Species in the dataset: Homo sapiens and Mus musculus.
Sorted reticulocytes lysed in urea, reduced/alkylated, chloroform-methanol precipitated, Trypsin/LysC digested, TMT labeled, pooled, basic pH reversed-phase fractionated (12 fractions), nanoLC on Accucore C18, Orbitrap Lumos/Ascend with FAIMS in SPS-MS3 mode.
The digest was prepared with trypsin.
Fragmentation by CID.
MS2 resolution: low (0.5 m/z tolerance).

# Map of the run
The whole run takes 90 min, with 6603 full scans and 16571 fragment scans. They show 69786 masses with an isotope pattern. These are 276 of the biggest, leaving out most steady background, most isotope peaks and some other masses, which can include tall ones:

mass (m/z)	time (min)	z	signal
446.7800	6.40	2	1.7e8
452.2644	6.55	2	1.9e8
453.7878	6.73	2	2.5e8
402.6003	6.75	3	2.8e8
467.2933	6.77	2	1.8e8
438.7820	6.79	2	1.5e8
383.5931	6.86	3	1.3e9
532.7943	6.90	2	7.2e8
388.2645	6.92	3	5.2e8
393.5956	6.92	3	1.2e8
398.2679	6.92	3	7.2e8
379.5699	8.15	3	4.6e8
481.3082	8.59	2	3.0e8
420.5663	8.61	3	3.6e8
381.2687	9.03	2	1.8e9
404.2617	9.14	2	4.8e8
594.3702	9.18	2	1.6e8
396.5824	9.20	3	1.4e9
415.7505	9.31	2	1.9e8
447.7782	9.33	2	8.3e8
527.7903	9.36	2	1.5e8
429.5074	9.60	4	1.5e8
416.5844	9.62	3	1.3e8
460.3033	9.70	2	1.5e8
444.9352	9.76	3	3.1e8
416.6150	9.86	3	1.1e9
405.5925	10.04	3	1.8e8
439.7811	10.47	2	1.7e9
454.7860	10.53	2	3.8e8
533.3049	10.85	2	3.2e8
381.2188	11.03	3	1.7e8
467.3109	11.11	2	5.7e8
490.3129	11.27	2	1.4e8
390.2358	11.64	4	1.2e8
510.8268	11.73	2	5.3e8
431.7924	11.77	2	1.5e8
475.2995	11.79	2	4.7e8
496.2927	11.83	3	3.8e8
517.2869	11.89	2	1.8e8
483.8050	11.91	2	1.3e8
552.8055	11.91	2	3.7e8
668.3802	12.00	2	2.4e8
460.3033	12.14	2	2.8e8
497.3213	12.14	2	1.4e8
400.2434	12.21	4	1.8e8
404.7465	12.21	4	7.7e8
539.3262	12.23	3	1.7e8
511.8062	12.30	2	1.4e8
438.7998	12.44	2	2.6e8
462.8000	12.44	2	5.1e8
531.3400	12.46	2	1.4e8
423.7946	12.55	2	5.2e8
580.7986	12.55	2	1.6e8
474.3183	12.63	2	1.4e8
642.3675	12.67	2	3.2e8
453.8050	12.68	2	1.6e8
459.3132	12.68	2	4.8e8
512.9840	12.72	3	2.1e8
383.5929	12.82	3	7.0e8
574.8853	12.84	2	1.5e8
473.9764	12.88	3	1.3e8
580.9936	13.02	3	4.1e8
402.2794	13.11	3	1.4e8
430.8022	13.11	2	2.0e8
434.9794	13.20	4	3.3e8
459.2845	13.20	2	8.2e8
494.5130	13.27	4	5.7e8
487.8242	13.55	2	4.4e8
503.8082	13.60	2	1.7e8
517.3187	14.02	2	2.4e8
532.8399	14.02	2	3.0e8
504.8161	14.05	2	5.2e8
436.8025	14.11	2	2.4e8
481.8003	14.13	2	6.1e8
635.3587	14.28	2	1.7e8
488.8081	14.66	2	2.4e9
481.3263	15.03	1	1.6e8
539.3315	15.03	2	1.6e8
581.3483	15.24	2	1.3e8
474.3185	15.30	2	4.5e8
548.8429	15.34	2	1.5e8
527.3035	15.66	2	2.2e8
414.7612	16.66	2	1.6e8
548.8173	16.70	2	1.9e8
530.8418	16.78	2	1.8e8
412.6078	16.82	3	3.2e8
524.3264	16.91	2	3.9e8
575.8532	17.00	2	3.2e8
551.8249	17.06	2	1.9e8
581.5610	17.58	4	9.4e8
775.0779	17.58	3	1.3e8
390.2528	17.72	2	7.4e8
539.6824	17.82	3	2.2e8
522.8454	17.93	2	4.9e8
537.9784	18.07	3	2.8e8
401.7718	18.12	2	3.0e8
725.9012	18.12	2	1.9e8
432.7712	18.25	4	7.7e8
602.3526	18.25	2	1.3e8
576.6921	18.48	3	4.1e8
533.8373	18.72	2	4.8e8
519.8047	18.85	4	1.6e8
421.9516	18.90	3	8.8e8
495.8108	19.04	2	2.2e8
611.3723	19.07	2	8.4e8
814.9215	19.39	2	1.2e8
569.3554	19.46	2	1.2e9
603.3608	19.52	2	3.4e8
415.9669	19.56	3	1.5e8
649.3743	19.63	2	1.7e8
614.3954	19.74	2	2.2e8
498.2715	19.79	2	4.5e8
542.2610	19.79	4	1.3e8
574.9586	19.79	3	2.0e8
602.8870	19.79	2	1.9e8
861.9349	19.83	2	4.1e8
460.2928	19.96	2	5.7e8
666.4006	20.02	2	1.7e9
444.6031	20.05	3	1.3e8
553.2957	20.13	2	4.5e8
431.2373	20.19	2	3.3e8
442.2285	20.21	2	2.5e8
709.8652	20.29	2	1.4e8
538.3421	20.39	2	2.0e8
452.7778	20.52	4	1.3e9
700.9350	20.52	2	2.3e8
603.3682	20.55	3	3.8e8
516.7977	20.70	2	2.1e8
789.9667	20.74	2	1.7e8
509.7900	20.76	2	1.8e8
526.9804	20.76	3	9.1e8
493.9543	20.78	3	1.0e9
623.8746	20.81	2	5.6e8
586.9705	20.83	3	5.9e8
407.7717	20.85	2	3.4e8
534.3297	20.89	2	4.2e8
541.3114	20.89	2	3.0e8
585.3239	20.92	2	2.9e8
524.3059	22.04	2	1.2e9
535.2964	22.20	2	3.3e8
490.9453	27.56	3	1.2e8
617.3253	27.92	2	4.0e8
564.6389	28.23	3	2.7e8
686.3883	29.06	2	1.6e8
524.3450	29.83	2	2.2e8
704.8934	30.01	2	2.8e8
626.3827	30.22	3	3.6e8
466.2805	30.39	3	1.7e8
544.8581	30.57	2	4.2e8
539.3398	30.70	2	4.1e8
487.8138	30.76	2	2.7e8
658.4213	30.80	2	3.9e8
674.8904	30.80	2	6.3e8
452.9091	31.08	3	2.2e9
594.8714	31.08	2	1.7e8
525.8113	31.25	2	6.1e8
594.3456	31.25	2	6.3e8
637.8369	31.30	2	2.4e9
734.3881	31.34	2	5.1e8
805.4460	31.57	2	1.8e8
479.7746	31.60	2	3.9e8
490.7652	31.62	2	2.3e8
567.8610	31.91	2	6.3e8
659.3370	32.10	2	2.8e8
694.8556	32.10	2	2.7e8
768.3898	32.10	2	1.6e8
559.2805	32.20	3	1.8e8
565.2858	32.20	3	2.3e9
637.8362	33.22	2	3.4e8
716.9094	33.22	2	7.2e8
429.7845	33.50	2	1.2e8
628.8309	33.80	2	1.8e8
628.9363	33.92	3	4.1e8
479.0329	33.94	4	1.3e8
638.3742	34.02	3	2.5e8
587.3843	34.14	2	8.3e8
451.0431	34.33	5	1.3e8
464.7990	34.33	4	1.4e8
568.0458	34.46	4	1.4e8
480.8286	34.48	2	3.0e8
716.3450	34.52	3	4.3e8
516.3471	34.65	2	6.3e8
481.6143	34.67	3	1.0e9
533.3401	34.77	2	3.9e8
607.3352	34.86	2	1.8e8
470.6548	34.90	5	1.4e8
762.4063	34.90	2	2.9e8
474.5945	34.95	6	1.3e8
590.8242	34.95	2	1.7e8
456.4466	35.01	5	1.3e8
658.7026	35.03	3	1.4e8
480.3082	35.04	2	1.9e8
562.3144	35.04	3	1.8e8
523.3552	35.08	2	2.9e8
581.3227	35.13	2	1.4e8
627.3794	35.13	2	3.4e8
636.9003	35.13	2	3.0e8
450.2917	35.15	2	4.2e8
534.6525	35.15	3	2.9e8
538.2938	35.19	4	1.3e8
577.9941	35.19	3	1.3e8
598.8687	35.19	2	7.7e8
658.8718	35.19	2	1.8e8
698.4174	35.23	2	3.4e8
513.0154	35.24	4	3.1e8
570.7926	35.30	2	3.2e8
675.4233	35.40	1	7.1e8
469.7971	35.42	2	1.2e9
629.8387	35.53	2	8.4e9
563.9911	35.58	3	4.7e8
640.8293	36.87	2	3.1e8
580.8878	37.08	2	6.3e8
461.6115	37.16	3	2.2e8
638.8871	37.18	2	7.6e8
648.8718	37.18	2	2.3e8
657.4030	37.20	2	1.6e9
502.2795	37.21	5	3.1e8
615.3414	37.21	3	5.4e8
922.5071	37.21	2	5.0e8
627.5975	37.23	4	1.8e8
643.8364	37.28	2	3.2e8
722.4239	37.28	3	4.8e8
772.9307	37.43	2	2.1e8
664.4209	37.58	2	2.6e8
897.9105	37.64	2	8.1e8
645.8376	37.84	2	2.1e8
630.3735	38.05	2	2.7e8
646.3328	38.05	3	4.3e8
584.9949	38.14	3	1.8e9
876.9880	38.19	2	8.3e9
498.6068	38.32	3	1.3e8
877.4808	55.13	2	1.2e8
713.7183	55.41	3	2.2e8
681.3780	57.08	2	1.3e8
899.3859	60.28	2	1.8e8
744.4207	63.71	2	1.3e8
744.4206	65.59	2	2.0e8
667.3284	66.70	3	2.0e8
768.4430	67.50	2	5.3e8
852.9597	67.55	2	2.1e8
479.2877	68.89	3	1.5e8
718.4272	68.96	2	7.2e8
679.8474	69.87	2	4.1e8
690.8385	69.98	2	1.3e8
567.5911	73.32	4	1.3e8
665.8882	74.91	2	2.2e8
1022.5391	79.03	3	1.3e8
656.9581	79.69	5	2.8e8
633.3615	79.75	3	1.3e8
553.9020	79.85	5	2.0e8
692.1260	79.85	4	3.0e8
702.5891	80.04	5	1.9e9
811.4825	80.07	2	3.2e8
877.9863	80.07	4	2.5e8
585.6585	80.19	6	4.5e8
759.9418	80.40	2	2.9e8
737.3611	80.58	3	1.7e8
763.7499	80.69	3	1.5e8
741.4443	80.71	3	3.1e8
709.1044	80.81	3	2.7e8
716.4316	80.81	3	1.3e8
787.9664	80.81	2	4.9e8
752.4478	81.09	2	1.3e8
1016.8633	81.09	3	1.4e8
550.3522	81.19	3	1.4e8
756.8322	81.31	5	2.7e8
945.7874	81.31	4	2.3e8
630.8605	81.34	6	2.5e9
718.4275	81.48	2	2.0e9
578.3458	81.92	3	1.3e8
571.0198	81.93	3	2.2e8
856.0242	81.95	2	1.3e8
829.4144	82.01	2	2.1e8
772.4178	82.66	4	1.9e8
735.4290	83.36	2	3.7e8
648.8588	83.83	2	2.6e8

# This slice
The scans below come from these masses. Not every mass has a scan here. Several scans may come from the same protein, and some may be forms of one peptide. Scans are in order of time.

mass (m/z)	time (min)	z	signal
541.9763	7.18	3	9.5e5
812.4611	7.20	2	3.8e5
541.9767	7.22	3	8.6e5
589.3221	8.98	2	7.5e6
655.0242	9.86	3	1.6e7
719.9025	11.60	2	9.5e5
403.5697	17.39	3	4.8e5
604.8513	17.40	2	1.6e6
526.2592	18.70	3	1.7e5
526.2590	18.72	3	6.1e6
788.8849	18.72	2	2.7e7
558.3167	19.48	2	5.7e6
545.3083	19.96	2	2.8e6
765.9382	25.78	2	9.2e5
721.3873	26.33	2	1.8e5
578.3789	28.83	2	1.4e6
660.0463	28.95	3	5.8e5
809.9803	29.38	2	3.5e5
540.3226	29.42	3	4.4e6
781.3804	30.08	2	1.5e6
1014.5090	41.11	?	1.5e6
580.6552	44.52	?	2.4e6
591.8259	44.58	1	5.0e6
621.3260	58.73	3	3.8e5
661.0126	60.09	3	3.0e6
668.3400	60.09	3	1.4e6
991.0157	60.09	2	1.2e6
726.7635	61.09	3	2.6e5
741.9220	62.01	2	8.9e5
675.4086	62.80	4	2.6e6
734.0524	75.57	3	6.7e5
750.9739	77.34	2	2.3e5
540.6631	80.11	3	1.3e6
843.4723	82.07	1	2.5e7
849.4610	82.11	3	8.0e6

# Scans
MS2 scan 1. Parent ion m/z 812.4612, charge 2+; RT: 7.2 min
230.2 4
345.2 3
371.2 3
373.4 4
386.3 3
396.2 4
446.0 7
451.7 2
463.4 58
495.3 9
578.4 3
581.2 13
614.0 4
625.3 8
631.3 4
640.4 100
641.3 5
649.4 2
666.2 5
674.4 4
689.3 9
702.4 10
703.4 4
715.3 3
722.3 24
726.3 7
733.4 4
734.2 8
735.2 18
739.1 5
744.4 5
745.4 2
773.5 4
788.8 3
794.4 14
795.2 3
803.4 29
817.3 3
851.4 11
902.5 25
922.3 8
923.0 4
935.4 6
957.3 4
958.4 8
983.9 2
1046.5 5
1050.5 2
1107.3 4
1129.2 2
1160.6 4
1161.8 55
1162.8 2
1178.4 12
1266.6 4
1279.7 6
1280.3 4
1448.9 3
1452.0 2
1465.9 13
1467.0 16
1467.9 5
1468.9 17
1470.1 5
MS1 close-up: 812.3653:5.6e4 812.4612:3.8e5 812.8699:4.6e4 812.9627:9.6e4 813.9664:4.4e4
Proposed sequence: [TMT6plex]-DK[TMT6plex]AEGSDSK[TMT6plex] - confident, 99%
Source protein: HECT domain E3 ubiquitin protein ligase 4 (Hectd4, E9Q2E4)
Peaks accounted for:
m/z 640.4: y8++
m/z 463.4: y2
m/z 1161.8: b7
m/z 803.4: precursor-H2O++
m/z 902.5: b4
m/z 722.3: y5
m/z 581.2: b7++
m/z 851.4: y6
m/z 702.4: b2
m/z 922.3: y7
m/z 625.3: b8++
m/z 1279.7: y8
m/z 1046.5: b6
m/z 674.4: a2
m/z 703.4: b2 isotope
m/z 773.5: b3
m/z 345.2: b1
m/z 578.4: y3
m/z 1162.8: b7 isotope

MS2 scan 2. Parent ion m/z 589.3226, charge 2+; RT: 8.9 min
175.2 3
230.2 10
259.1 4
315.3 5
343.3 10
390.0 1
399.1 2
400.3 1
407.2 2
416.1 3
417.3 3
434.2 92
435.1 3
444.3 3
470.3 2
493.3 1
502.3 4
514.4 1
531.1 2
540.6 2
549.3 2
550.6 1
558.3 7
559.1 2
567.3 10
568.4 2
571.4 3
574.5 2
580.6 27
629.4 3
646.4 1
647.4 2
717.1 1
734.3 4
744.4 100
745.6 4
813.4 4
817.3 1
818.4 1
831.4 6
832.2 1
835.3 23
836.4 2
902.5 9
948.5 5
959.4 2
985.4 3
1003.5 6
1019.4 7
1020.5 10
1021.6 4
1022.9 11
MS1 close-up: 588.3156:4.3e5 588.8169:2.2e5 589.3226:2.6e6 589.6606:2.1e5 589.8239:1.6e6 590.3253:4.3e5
Proposed sequence: [TMT6plex]-ITNADSATR - confident, 99%
Source protein: Stomatin (Stom, P54116)
Peaks accounted for:
m/z 744.4: b5
m/z 434.2: y4
m/z 580.6: precursor-H2O++
m/z 835.3: y8
m/z 343.3: b1
m/z 902.5: b7
m/z 558.3: b3
m/z 831.4: b6
m/z 1003.5: b8
m/z 315.3: a1
m/z 259.1: y2-NH3
m/z 813.4: b6-H2O
m/z 734.3: y7
m/z 175.2: y1
m/z 435.1: y4 isotope
m/z 444.3: b2
m/z 629.4: b4
m/z 416.1: y4-H2O
m/z 985.4: b8-H2O
m/z 836.4: y8 isotope
m/z 559.1: b3 isotope

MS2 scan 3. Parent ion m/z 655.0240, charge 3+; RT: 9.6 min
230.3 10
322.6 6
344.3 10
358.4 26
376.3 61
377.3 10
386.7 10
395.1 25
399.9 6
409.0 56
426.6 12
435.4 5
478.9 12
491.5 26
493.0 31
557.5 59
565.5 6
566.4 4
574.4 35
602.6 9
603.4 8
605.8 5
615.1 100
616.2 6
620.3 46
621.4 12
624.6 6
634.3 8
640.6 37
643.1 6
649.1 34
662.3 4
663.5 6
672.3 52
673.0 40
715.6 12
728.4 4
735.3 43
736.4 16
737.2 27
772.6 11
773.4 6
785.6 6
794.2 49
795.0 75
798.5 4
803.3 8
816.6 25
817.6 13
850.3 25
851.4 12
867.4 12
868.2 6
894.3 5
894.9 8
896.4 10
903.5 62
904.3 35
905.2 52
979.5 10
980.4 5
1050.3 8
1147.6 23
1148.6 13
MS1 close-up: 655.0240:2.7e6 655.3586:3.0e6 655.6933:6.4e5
Proposed sequence: [TMT6plex]-K[TMT6plex]GATPAEDDEDK[TMT6plex] - confident, 99%
Source protein: Elongation factor 1-delta (Eef1d, P57776)
Peaks accounted for:
m/z 615.1: b8++
m/z 376.3: y1
m/z 557.5: b7++
m/z 409.0: b4++
m/z 672.3: b9++
m/z 794.2: b11++
m/z 620.3: y3
m/z 735.3: y4
m/z 574.4: y8++
m/z 649.1: precursor-H2O+++
m/z 493.0: b6++
m/z 737.2: b10++
m/z 491.5: y2
m/z 358.4: b3++ or y1-H2O
m/z 816.6: b4
m/z 850.3: y5
m/z 1147.6: y8
m/z 736.4: y4 isotope
m/z 817.6: b4 isotope
m/z 1148.6: y8 isotope
m/z 715.6: b3
m/z 621.4: y3 isotope
m/z 851.4: y5 isotope
m/z 979.5: y6
m/z 377.3: y1 isotope
m/z 1050.3: y7
m/z 663.5: b9-H2O++
m/z 785.6: b11-H2O++
m/z 565.5: y8-H2O++
m/z 605.8: b8-H2O++
m/z 980.4: y6 isotope
m/z 798.5: b4-H2O

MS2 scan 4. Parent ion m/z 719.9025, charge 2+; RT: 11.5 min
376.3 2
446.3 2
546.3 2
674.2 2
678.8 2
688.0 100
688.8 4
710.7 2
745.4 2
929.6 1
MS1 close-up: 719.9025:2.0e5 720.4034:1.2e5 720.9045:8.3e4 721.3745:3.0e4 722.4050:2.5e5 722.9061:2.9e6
Proposed sequence: [TMT6plex]-SETM[Oxidation]AGAAVK[TMT6plex] - probable, 90%
Source protein: NAD(P)H-hydrate epimerase (Naxe, Q8K4Z3)
Peaks accounted for:
m/z 674.2: y5
m/z 710.7: precursor-H2O++
m/z 376.3: y1
m/z 546.3: y3

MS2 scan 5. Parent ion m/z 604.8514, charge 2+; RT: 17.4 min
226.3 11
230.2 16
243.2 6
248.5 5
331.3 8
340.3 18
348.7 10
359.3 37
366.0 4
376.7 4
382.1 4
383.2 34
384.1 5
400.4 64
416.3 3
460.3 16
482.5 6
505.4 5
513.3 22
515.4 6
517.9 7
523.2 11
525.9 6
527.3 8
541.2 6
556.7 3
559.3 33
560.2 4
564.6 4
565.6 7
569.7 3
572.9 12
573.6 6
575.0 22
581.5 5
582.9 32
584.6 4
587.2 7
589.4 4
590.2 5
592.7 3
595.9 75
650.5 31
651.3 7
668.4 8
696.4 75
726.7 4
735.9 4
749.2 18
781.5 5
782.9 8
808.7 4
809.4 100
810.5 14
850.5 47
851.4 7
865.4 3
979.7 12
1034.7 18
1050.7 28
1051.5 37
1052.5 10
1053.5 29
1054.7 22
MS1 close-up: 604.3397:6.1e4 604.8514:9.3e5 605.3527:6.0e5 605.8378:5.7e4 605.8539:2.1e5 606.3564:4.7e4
Proposed sequence: [TMT6plex]-ETVHIPGAR - confident, 99%
Source protein: HECT domain E3 ubiquitin protein ligase 4 (Hectd4, E9Q2E4)
Peaks accounted for:
m/z 809.4: b5
m/z 595.9: precursor-H2O++
m/z 696.4: b4
m/z 400.4: y4
m/z 850.5: y8
m/z 359.3: b1
m/z 559.3: b3
m/z 650.5: y6
m/z 513.3: y5
m/z 749.2: y7
m/z 1034.7: b8
m/z 460.3: b2
m/z 810.5: b5 isotope
m/z 348.7: b4++
m/z 331.3: a1
m/z 668.4: a4
m/z 851.4: y8 isotope
m/z 651.3: y6 isotope
m/z 541.2: b3-H2O
m/z 781.5: a5
m/z 560.2: b3 isotope

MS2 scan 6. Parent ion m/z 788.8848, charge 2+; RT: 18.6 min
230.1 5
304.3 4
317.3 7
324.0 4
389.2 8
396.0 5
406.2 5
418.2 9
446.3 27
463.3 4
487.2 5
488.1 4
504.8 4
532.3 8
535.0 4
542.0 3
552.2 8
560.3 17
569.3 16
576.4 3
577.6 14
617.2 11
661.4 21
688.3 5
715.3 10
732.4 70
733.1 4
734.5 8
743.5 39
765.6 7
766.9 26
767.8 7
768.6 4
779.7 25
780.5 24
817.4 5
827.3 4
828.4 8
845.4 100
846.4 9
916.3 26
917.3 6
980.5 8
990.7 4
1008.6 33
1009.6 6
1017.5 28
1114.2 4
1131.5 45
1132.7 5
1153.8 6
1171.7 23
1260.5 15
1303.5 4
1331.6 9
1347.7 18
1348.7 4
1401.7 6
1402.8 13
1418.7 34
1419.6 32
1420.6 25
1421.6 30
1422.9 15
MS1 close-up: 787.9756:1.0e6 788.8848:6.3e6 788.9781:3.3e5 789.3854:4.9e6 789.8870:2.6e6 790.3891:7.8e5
Proposed sequence: [TMT6plex]-TNDTAIYYC[Carbamidomethyl]AR - confident, 99%
Source protein: IgG1 heavy chain VDJ region (X5J546)
Peaks accounted for:
m/z 845.4: y6
m/z 732.4: y5
m/z 1008.6: b7
m/z 1017.5: y8
m/z 779.7: precursor-H2O++
m/z 1171.7: b8
m/z 661.4: b4
m/z 560.3: b3
m/z 569.3: y4
m/z 1402.8: b10
m/z 715.3: y5-NH3 or b5-NH3
m/z 846.4: y6 isotope
m/z 1331.6: b9
m/z 552.2: y4-NH3
m/z 389.2: y3-NH3
m/z 532.3: a3
m/z 1153.8: b8-H2O
m/z 1009.6: b7 isotope
m/z 406.2: y3
m/z 990.7: b7-H2O

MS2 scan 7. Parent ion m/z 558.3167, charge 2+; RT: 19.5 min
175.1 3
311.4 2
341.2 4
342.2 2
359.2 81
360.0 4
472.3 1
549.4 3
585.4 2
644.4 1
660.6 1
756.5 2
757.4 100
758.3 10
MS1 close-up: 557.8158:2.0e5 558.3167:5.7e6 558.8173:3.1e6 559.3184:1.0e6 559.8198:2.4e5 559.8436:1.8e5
Proposed sequence: [TMT6plex]-EILGDPSR - confident, 99%
Source protein: 2-5A-dependent ribonuclease (Rnasel, Q05921)
Peaks accounted for:
m/z 757.4: y7
m/z 359.2: y3 or b1
m/z 758.3: y7 isotope
m/z 341.2: y3-H2O
m/z 175.1: y1
m/z 549.4: precursor-H2O++
m/z 585.4: b3
m/z 472.3: b2

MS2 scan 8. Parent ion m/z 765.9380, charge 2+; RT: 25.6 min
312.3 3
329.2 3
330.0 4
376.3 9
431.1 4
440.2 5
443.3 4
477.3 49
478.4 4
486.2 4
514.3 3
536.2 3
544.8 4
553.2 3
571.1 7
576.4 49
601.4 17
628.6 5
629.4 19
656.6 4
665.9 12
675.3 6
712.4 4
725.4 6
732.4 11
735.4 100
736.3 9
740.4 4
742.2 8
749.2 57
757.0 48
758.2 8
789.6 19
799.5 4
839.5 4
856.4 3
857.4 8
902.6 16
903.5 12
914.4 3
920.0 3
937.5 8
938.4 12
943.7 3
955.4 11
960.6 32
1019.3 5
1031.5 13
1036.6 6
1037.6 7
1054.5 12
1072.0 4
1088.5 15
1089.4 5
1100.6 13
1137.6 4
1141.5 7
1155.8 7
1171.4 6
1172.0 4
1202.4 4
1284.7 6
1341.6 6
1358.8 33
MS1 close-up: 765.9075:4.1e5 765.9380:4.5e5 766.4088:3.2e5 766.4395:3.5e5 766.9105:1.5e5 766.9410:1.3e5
Proposed sequence: ISELGAGNGGVVTK[TMT6plex] - confident, 99%
Source protein: Dual specificity mitogen-activated protein kinase kinase 2 (Map2k2, Q63932)
Peaks accounted for:
m/z 576.4: y3
m/z 477.3: y2
m/z 757.0: precursor-H2O++
m/z 960.6: y8
m/z 789.6: y6
m/z 601.4: y11++
m/z 1088.5: y10
m/z 1031.5: y9
m/z 938.4: b11-NH3
m/z 1054.5: b12
m/z 665.9: y12++
m/z 955.4: b11
m/z 732.4: y5
m/z 376.3: y1
m/z 742.2: b8
m/z 937.5: b11-H2O
m/z 571.1: b6
m/z 1037.6: b12-NH3
m/z 1155.8: b13
m/z 725.4: b8-NH3
m/z 675.3: y4
m/z 1036.6: b12-H2O
m/z 1089.4: y10 isotope
m/z 1137.6: b13-H2O
m/z 478.4: y2 isotope
m/z 839.5: b10-NH3
m/z 544.8: y10++
m/z 330.0: b3
m/z 799.5: b9
m/z 443.3: b4
m/z 312.3: b3-H2O
m/z 856.4: b10
m/z 553.2: b6-H2O

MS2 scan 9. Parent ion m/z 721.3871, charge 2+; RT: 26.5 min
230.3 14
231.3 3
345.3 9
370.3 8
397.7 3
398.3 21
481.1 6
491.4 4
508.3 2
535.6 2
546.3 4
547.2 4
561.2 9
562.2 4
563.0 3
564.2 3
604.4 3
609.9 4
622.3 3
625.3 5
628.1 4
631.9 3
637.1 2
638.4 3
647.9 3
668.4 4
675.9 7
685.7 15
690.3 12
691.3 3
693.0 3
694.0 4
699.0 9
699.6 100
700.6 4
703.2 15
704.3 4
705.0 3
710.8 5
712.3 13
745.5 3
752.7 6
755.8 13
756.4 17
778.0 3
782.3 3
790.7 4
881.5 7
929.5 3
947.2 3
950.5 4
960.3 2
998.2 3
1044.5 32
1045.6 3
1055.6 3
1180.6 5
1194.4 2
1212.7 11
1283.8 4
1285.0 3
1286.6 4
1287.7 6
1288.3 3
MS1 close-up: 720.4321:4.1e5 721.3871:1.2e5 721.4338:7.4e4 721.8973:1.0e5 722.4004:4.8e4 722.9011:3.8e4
Proposed sequence: [TMT6plex]-PAPPC[Carbamidomethyl]ESLVSR - confident, 98%
Source protein: Zinc finger ZZ-type and EF-hand domain-containing protein 1 (Zzef1, Q5SSH7)
Peaks accounted for:
m/z 1044.5: y9
m/z 398.3: b2
m/z 712.3: precursor-H2O++
m/z 690.3: y6
m/z 561.2: y5
m/z 370.3: a2
m/z 881.5: b6
m/z 1180.6: b9
m/z 950.5: b7-H2O
m/z 562.2: y5 isotope
m/z 929.5: y8-H2O
m/z 1045.6: y9 isotope
m/z 691.3: y6 isotope

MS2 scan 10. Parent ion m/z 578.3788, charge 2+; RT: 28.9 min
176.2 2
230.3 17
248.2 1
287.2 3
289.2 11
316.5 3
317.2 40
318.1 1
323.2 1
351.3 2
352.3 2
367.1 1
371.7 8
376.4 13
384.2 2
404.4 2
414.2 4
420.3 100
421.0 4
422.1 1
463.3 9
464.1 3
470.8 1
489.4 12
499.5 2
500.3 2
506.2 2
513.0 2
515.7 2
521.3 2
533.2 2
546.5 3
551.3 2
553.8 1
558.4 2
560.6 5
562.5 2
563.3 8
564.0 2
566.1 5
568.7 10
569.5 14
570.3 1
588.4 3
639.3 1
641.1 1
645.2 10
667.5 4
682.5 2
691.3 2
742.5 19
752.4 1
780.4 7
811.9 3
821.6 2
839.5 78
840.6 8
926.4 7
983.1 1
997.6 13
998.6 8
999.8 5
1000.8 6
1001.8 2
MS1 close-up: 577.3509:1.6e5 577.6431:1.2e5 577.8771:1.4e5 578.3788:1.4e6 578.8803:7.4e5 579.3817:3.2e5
Proposed sequence: [TMT6plex]-SPPGVLK[TMT6plex] - confident, 99%
Source protein: TRAF-type zinc finger domain-containing protein 1 (Trafd1, Q3UDK1)
Peaks accounted for:
m/z 420.3: y6++
m/z 839.5: y6
m/z 317.2: b1
m/z 742.5: y5
m/z 569.5: precursor-H2O++
m/z 376.4: y1
m/z 489.4: y2
m/z 289.2: a1
m/z 645.2: y4
m/z 840.6: y6 isotope
m/z 371.7: y5++
m/z 780.4: b6
m/z 667.5: b5
m/z 414.2: b2
m/z 588.4: y3

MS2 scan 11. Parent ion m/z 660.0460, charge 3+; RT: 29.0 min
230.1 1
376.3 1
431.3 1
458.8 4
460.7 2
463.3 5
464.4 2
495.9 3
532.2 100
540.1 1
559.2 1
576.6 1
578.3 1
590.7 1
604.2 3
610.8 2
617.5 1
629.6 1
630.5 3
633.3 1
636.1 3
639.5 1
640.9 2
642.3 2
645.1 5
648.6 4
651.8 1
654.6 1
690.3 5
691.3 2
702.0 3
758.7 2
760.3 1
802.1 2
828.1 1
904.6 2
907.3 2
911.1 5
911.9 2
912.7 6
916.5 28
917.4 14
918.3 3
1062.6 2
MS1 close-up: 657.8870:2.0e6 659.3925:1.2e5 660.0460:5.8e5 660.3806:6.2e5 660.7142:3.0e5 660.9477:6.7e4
Proposed sequence: [TMT6plex]-K[TMT6plex]LC[Carbamidomethyl]SDPEGGLSK[TMT6plex] - confident, 99%
Source protein: Zinc finger ZZ-type and EF-hand domain-containing protein 1 (Zzef1, Q5SSH7)
Peaks accounted for:
m/z 532.2: b5++
m/z 916.5: y7
m/z 917.4: y7 isotope
m/z 645.1: b7++
m/z 690.3: y5
m/z 463.3: y2
m/z 458.8: y7++
m/z 702.0: b9++
m/z 758.7: b10++
m/z 802.1: b11++
m/z 464.4: y2 isotope
m/z 691.3: y5 isotope

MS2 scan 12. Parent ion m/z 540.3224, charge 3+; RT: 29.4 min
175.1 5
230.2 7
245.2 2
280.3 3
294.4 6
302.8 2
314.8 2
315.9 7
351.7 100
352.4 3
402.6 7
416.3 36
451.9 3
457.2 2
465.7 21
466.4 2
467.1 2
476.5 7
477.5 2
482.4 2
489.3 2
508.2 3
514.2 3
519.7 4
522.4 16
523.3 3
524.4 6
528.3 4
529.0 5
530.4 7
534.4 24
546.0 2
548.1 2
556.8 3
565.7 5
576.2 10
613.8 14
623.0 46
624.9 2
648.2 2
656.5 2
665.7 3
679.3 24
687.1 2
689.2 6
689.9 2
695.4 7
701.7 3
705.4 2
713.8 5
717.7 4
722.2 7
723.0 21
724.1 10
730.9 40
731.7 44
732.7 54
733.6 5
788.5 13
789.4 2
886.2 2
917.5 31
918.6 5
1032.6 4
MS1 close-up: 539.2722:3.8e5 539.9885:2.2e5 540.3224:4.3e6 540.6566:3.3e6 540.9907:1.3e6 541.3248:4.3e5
Proposed sequence: [TMT6plex]-K[TMT6plex]DEVISNLSR - confident, 99%
Source protein: Centrosomal protein POC5 (Poc5, Q9DBS8)
Peaks accounted for:
m/z 351.7: b2++
m/z 623.0: b7++
m/z 416.3: b3++
m/z 917.5: y8
m/z 534.4: precursor-H2O+++
m/z 679.3: b8++
m/z 465.7: b4++
m/z 723.0: b9++
m/z 522.4: b5++
m/z 613.8: b7-H2O++
m/z 788.5: y7
m/z 576.2: y5
m/z 918.6: y8 isotope
m/z 175.1: y1
m/z 1032.6: y9
m/z 789.4: y7 isotope
m/z 489.3: y4

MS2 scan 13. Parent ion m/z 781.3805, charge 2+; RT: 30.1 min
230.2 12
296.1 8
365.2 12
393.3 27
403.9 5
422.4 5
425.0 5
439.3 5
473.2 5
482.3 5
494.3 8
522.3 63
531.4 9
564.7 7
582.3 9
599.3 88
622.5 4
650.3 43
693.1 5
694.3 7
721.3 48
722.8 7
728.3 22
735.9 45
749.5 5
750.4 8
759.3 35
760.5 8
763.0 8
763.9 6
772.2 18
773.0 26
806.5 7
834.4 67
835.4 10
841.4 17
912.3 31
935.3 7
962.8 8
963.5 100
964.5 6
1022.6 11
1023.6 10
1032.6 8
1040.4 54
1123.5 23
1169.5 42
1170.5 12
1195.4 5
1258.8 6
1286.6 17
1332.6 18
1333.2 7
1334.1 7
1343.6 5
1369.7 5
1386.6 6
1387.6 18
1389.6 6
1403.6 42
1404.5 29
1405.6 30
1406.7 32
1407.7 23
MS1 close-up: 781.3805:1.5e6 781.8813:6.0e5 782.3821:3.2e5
Proposed sequence: [TMT6plex]-YEQAIEC[Carbamidomethyl]YTR - confident, 99%
Source protein: RNA polymerase II-associated protein 3 (Rpap3, Q9D706)
Peaks accounted for:
m/z 963.5: b6
m/z 599.3: y4
m/z 834.4: b5
m/z 522.3: b2
m/z 1040.4: y8
m/z 721.3: b4
m/z 650.3: b3
m/z 1169.5: y9
m/z 912.3: y7
m/z 393.3: b1
m/z 1123.5: b7
m/z 728.3: y5
m/z 1387.6: b9
m/z 772.2: precursor-H2O++
m/z 841.4: y6
m/z 1286.6: b8
m/z 365.2: a1
m/z 1170.5: y9 isotope
m/z 835.4: b5 isotope
m/z 494.3: a2
m/z 806.5: a5
m/z 964.5: b6 isotope
m/z 439.3: y3
m/z 1369.7: b9-H2O
m/z 622.5: a3

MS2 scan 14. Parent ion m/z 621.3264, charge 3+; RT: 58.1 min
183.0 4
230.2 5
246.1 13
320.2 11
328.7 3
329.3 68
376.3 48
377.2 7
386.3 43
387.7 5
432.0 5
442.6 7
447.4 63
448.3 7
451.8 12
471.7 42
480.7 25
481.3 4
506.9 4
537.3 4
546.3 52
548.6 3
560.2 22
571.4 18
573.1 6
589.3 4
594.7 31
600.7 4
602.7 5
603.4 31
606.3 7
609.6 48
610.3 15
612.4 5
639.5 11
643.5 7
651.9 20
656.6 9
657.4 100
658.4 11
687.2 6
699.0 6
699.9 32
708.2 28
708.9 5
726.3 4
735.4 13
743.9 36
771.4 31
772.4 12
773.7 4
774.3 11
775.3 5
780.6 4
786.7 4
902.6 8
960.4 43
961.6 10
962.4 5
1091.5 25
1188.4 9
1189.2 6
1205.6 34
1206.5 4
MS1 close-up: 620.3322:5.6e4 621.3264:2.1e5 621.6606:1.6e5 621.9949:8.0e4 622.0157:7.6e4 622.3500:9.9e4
Proposed sequence: [TMT6plex]-GGNNDSWMNPLAK[TMT6plex] - confident, 99%
Source protein: Trinucleotide repeat-containing gene 6B protein (Tnrc6b, Q8BKI2)
Peaks accounted for:
m/z 657.4: y4
m/z 329.3: y4++
m/z 447.4: y2
m/z 546.3: b8++
m/z 376.3: y1
m/z 960.4: b7
m/z 386.3: y5++
m/z 471.7: b7-H2O++
m/z 743.9: b12++
m/z 1205.6: b9
m/z 603.4: b9++
m/z 771.4: y5
m/z 708.2: b11++
m/z 1091.5: b8
m/z 480.7: b7++
m/z 651.9: b10++
m/z 451.8: y6++
m/z 772.4: y5 isotope
m/z 774.3: b6
m/z 658.4: y4 isotope
m/z 639.5: y4-H2O
m/z 961.6: b7 isotope
m/z 902.6: y6
m/z 448.3: y2 isotope
m/z 377.2: y1 isotope
m/z 687.2: b5
m/z 387.7: b6++
m/z 775.3: b6 isotope
m/z 1206.5: b9 isotope
m/z 537.3: b8-H2O++

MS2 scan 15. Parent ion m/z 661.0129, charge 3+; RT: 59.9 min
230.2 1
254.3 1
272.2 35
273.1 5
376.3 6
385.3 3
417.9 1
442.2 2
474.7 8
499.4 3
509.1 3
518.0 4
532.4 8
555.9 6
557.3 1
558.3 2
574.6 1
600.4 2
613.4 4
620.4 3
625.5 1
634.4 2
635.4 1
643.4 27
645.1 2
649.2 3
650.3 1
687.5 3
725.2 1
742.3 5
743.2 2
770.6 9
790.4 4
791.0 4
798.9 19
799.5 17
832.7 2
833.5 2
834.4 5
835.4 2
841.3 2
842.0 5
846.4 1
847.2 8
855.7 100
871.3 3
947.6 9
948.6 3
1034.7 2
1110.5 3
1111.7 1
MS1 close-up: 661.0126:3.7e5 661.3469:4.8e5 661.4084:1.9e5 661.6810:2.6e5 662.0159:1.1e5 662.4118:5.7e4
Proposed sequence: [TMT6plex]-QTVEFLYEENGGIPR - confident, 99%
Source protein: HECT domain E3 ubiquitin protein ligase 4 (Hectd4, E9Q2E4)
Peaks accounted for:
m/z 855.7: b13++
m/z 272.2: y2
m/z 798.9: b12++
m/z 947.6: b6
m/z 770.6: b11++
m/z 474.7: b6++
m/z 555.9: b7++
m/z 834.4: b5
m/z 518.0: y9++
m/z 613.4: y6
m/z 499.4: y5
m/z 620.4: b8++
m/z 948.6: b6 isotope
m/z 385.3: y3
m/z 1110.5: b7
m/z 871.3: y8
m/z 687.5: b4
m/z 835.4: b5 isotope
m/z 1111.7: b7 isotope

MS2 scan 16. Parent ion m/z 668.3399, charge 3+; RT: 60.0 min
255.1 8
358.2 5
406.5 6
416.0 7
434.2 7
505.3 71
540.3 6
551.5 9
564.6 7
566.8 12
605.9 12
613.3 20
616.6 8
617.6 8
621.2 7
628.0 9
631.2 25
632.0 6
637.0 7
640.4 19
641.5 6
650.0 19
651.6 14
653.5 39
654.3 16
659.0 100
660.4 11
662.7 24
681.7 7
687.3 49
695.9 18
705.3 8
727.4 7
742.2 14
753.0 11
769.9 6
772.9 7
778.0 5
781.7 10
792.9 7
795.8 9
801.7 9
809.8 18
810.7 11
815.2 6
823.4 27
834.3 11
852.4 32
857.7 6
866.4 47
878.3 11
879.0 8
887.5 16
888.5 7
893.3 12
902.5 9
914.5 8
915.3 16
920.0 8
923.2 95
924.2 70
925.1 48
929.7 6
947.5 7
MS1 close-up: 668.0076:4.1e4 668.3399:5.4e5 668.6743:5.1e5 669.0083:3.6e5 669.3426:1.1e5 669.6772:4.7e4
Against scan 15, this peptide measures about 21.98 Da heavier. Recurring here: that scan's b4, b5, b6 and y6. Shifted by that mass, divided by the ion's charge: that scan's b8++ to 631.2, b11++ to 781.7, b12++ to 809.8, b13++ to 866.4, y8 to 893.3.
Proposed sequence: [TMT6plex]-QTVEFLYEENGGIPR plus a sodium ion in place of a proton (+21.982 Da), site not determined - probable, 90%
Source protein: HECT domain E3 ubiquitin protein ligase 4 (Hectd4, E9Q2E4)
Peaks accounted for:
m/z 659.0: y11++
m/z 687.3: b4
m/z 866.4: b13++
m/z 823.4: y14++
m/z 631.2: b8++
m/z 613.3: y6
m/z 809.8: b12++
m/z 695.9: b9++
m/z 915.3: b14++
m/z 742.2: y7
m/z 893.3: y8
m/z 834.3: b5
m/z 753.0: b10++
m/z 781.7: b11++
m/z 255.1: y2-NH3
m/z 947.5: b6
m/z 540.3: b3-H2O
m/z 358.2: b1

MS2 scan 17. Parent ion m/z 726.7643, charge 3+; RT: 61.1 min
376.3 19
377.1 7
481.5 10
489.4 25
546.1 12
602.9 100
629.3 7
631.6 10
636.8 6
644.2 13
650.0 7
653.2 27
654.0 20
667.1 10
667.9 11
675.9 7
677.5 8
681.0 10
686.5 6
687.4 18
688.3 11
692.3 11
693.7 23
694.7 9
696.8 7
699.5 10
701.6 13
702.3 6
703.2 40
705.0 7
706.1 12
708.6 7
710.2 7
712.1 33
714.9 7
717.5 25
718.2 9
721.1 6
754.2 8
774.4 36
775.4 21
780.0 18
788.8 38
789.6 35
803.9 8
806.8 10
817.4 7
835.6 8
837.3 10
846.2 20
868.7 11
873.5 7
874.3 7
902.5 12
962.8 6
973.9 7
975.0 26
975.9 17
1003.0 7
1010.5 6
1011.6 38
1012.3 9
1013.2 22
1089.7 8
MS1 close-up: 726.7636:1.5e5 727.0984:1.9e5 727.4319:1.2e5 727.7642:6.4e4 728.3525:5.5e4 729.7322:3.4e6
Proposed sequence: [TMT6plex]-K[TMT6plex]NPYQDTVGDLLK[TMT6plex] - confident, 99%
Source protein: 2-5A-dependent ribonuclease (Rnasel, Q05921)
Peaks accounted for:
m/z 602.9: b6++
m/z 703.2: b8++
m/z 788.8: b10++
m/z 774.4: y5
m/z 717.5: y4
m/z 489.4: y2
m/z 775.4: y5 isotope
m/z 376.3: y1
m/z 780.0: b10-H2O++
m/z 701.6: b2
m/z 902.5: b12++
m/z 481.5: b4++
m/z 699.5: y4-H2O
m/z 873.5: y6
m/z 377.1: y1 isotope

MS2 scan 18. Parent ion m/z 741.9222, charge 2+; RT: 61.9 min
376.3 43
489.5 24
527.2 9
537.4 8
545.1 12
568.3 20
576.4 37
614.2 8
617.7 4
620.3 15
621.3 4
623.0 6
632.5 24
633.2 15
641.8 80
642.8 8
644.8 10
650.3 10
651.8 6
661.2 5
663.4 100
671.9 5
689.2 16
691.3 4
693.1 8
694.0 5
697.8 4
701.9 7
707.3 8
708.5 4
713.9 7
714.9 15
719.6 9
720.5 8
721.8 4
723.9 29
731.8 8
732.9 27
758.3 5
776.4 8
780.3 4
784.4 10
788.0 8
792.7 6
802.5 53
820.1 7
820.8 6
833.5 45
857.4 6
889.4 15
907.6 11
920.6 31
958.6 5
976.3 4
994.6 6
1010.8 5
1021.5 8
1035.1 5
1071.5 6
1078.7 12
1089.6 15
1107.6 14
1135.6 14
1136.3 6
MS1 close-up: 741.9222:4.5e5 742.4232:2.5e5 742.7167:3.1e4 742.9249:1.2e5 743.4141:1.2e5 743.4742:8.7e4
Proposed sequence: SLFGGTSGLSSLK[TMT6plex] - confident, 99%
Source protein: HECT domain E3 ubiquitin protein ligase 4 (Hectd4, E9Q2E4)
Peaks accounted for:
m/z 663.4: y4
m/z 641.8: y11++
m/z 802.5: b9-H2O
m/z 833.5: y6
m/z 376.3: y1
m/z 576.4: y3
m/z 920.6: y7
m/z 732.9: precursor-H2O++
m/z 489.5: y2
m/z 568.3: y10++
m/z 889.4: b10-H2O
m/z 1089.6: b12-H2O
m/z 1135.6: y10
m/z 1107.6: b12
m/z 1078.7: y9
m/z 907.6: b10
m/z 650.3: b7
m/z 1021.5: y8
m/z 707.3: b8
m/z 776.4: y5
m/z 994.6: b11
m/z 708.5: b8 isotope

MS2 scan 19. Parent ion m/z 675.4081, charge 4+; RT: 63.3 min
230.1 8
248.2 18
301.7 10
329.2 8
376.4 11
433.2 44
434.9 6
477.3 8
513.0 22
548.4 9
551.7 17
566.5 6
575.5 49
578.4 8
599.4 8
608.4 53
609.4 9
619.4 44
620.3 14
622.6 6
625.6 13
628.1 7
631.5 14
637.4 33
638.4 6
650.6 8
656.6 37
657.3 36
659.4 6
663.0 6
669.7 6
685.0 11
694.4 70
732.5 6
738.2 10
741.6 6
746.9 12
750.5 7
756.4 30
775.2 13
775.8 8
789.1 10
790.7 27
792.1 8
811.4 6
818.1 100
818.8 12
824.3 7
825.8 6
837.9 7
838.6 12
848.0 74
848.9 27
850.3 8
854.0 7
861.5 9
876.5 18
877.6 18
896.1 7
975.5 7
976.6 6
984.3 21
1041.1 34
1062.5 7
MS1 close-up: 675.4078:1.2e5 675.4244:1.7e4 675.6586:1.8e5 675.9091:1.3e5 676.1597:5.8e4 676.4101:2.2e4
Proposed sequence: unknown

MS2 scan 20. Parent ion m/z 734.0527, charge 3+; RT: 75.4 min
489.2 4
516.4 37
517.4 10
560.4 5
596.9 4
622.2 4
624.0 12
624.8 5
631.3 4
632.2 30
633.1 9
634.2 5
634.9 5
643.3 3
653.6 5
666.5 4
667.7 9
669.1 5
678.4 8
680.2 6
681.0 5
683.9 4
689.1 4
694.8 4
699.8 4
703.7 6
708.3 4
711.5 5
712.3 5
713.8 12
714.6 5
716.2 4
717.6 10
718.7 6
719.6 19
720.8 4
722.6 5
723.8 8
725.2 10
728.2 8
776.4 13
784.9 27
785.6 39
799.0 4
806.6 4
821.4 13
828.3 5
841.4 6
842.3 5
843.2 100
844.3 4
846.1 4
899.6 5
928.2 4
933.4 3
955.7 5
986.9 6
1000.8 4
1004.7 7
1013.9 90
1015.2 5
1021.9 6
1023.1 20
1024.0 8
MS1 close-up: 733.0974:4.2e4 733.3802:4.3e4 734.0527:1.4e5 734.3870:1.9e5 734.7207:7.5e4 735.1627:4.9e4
Proposed sequence: no peptide assigned

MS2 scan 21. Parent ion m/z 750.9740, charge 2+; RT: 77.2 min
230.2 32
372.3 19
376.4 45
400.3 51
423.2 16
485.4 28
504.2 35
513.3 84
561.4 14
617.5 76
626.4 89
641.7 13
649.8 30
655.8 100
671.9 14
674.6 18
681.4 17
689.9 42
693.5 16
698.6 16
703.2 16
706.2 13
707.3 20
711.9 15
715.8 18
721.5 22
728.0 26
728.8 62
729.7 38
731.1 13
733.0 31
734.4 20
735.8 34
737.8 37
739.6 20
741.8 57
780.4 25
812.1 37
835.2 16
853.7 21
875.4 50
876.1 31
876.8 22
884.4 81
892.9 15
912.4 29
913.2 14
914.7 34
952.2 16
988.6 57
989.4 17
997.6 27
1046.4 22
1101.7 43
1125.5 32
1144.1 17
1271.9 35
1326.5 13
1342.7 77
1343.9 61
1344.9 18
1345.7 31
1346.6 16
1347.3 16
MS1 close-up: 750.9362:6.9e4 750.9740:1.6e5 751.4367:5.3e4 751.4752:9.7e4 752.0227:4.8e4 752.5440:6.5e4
Proposed sequence: [TMT6plex]-GLLLEELQK[TMT6plex] - confident, 99%
Source protein: tRNA (cytosine(72)-C(5))-methyltransferase NSUN6 (Nsun6, Q7TS68)
Peaks accounted for:
m/z 626.4: b4
m/z 513.3: b3
m/z 884.4: b6
m/z 617.5: y3
m/z 988.6: y6
m/z 741.8: precursor-H2O++
m/z 400.3: b2
m/z 875.4: y5
m/z 376.4: y1
m/z 1101.7: y7
m/z 504.2: y2
m/z 1125.5: b8
m/z 485.4: a3
m/z 997.6: b7
m/z 372.3: a2

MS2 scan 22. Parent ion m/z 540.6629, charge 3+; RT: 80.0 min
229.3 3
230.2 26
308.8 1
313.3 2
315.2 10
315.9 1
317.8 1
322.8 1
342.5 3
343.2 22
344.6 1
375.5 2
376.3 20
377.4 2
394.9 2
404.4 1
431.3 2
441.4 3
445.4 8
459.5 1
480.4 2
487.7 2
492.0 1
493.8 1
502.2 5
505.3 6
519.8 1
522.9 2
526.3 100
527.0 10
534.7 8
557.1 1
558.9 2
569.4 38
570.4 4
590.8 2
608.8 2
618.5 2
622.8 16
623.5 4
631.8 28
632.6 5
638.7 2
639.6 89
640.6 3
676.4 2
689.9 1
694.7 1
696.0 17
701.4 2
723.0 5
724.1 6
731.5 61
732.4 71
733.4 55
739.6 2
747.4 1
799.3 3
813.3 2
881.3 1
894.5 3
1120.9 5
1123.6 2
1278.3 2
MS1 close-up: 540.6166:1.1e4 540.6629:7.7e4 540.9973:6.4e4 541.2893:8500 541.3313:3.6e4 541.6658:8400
Proposed sequence: unknown

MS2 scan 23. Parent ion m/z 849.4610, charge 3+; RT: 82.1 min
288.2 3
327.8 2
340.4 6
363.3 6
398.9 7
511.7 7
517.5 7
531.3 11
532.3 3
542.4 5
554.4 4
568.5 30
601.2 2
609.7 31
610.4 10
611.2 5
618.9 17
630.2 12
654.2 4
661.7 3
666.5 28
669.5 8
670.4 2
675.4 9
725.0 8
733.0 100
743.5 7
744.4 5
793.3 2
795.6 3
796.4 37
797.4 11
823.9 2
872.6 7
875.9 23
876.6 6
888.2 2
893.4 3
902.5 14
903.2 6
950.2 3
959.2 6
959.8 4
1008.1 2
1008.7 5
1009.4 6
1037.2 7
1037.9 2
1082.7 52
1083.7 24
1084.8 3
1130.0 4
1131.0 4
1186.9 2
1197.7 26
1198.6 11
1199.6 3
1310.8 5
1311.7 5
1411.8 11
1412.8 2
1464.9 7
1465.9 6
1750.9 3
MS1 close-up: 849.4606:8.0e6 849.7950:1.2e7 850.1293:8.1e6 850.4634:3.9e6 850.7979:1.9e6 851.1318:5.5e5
Proposed sequence: [TMT6plex]-TADHAAPEITLDPLEIVGGEIR - confident, 99%
Source protein: HECT domain E3 ubiquitin protein ligase 4 (Hectd4, E9Q2E4)
Peaks accounted for:
m/z 733.0: b12++
m/z 1082.7: y10
m/z 796.4: b6
m/z 568.5: b9++
m/z 666.5: b11-H2O++
m/z 1197.7: y11
m/z 1083.7: y10 isotope
m/z 875.9: y16++
m/z 618.9: b10++
m/z 902.5: b15++
m/z 630.2: y6
m/z 531.3: y5
m/z 1198.6: y11 isotope
m/z 1411.8: y13
m/z 797.4: b6 isotope
m/z 675.4: b11++
m/z 1037.2: b18++
m/z 743.5: y7
m/z 1464.9: b12
m/z 872.6: y8
m/z 398.9: b6++
m/z 959.2: b16++
m/z 1465.9: b12 isotope
m/z 1008.7: b17++
m/z 1310.8: y12
m/z 654.2: b4
m/z 288.2: y2
m/z 893.4: b7
m/z 1750.9: y16
m/z 950.2: b16-H2O++
m/z 532.3: y5 isotope
m/z 327.8: b4++
m/z 1186.9: b21++
m/z 1412.8: y13 isotope

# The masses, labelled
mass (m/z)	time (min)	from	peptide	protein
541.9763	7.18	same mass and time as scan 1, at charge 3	[TMT6plex]-DK[TMT6plex]AEGSDSK[TMT6plex]	Hectd4
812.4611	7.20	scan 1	[TMT6plex]-DK[TMT6plex]AEGSDSK[TMT6plex]	Hectd4
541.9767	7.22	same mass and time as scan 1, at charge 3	[TMT6plex]-DK[TMT6plex]AEGSDSK[TMT6plex]	Hectd4
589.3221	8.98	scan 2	[TMT6plex]-ITNADSATR	Stom
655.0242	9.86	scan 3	[TMT6plex]-K[TMT6plex]GATPAEDDEDK[TMT6plex]	Eef1d
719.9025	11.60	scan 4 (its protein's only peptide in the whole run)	[TMT6plex]-SETM[Oxidation]AGAAVK[TMT6plex]	Naxe (rests on one peptide)
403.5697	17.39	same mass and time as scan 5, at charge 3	[TMT6plex]-ETVHIPGAR	Hectd4
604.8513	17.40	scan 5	[TMT6plex]-ETVHIPGAR	Hectd4
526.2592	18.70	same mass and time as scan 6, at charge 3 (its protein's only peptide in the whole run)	[TMT6plex]-TNDTAIYYC[Carbamidomethyl]AR	IgG1 heavy chain VDJ region (X5J546) (rests on one peptide)
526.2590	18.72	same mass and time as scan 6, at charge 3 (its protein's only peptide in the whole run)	[TMT6plex]-TNDTAIYYC[Carbamidomethyl]AR	IgG1 heavy chain VDJ region (X5J546) (rests on one peptide)
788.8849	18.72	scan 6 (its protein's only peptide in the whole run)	[TMT6plex]-TNDTAIYYC[Carbamidomethyl]AR	IgG1 heavy chain VDJ region (X5J546) (rests on one peptide)
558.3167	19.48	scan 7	[TMT6plex]-EILGDPSR	Rnasel
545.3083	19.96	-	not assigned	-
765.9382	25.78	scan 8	ISELGAGNGGVVTK[TMT6plex]	Map2k2
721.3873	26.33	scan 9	[TMT6plex]-PAPPC[Carbamidomethyl]ESLVSR	Zzef1
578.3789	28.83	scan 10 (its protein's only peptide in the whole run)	[TMT6plex]-SPPGVLK[TMT6plex]	Trafd1 (rests on one peptide)
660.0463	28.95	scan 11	[TMT6plex]-K[TMT6plex]LC[Carbamidomethyl]SDPEGGLSK[TMT6plex]	Zzef1
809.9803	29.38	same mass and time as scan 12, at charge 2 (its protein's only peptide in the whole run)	[TMT6plex]-K[TMT6plex]DEVISNLSR	Poc5 (rests on one peptide)
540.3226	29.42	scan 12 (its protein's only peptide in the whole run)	[TMT6plex]-K[TMT6plex]DEVISNLSR	Poc5 (rests on one peptide)
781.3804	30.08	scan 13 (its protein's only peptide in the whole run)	[TMT6plex]-YEQAIEC[Carbamidomethyl]YTR	Rpap3 (rests on one peptide)
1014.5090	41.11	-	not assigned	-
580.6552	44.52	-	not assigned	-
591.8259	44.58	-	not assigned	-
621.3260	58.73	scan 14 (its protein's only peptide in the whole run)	[TMT6plex]-GGNNDSWMNPLAK[TMT6plex]	Tnrc6b (rests on one peptide)
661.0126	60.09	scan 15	[TMT6plex]-QTVEFLYEENGGIPR	Hectd4
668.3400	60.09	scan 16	[TMT6plex]-QTVEFLYEENGGIPR with a sodium ion in place of a proton (+21.982 Da); the site is not settled	Hectd4
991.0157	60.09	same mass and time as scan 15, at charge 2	[TMT6plex]-QTVEFLYEENGGIPR	Hectd4
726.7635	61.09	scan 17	[TMT6plex]-K[TMT6plex]NPYQDTVGDLLK[TMT6plex]	Rnasel
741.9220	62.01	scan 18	SLFGGTSGLSSLK[TMT6plex]	Hectd4
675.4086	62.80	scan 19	not assigned	-
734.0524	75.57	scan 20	not assigned	-
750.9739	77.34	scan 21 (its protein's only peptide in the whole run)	[TMT6plex]-GLLLEELQK[TMT6plex]	Nsun6 (rests on one peptide)
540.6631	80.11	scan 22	not assigned	-
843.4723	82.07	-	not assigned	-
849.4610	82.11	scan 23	[TMT6plex]-TADHAAPEITLDPLEIVGGEIR	Hectd4

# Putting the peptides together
- Scans 1, 5, 15, 16, 18 and 23: 5 peptides of HECT domain E3 ubiquitin protein ligase 4 (Hectd4, E9Q2E4). These scans cover residues 553-565, 1084-1092, 2719-2733, 3447-3455 and 4001-4022 of its 4418 residues.
- Scans 7 and 17: 2 peptides of 2-5A-dependent ribonuclease (Rnasel, Q05921). These scans cover residues 651-663 and 682-689 of its 735 residues.
- Scans 9 and 11: 2 peptides of Zinc finger ZZ-type and EF-hand domain-containing protein 1 (Zzef1, Q5SSH7). These scans cover residues 65-75 and 1067-1078 of its 2924 residues.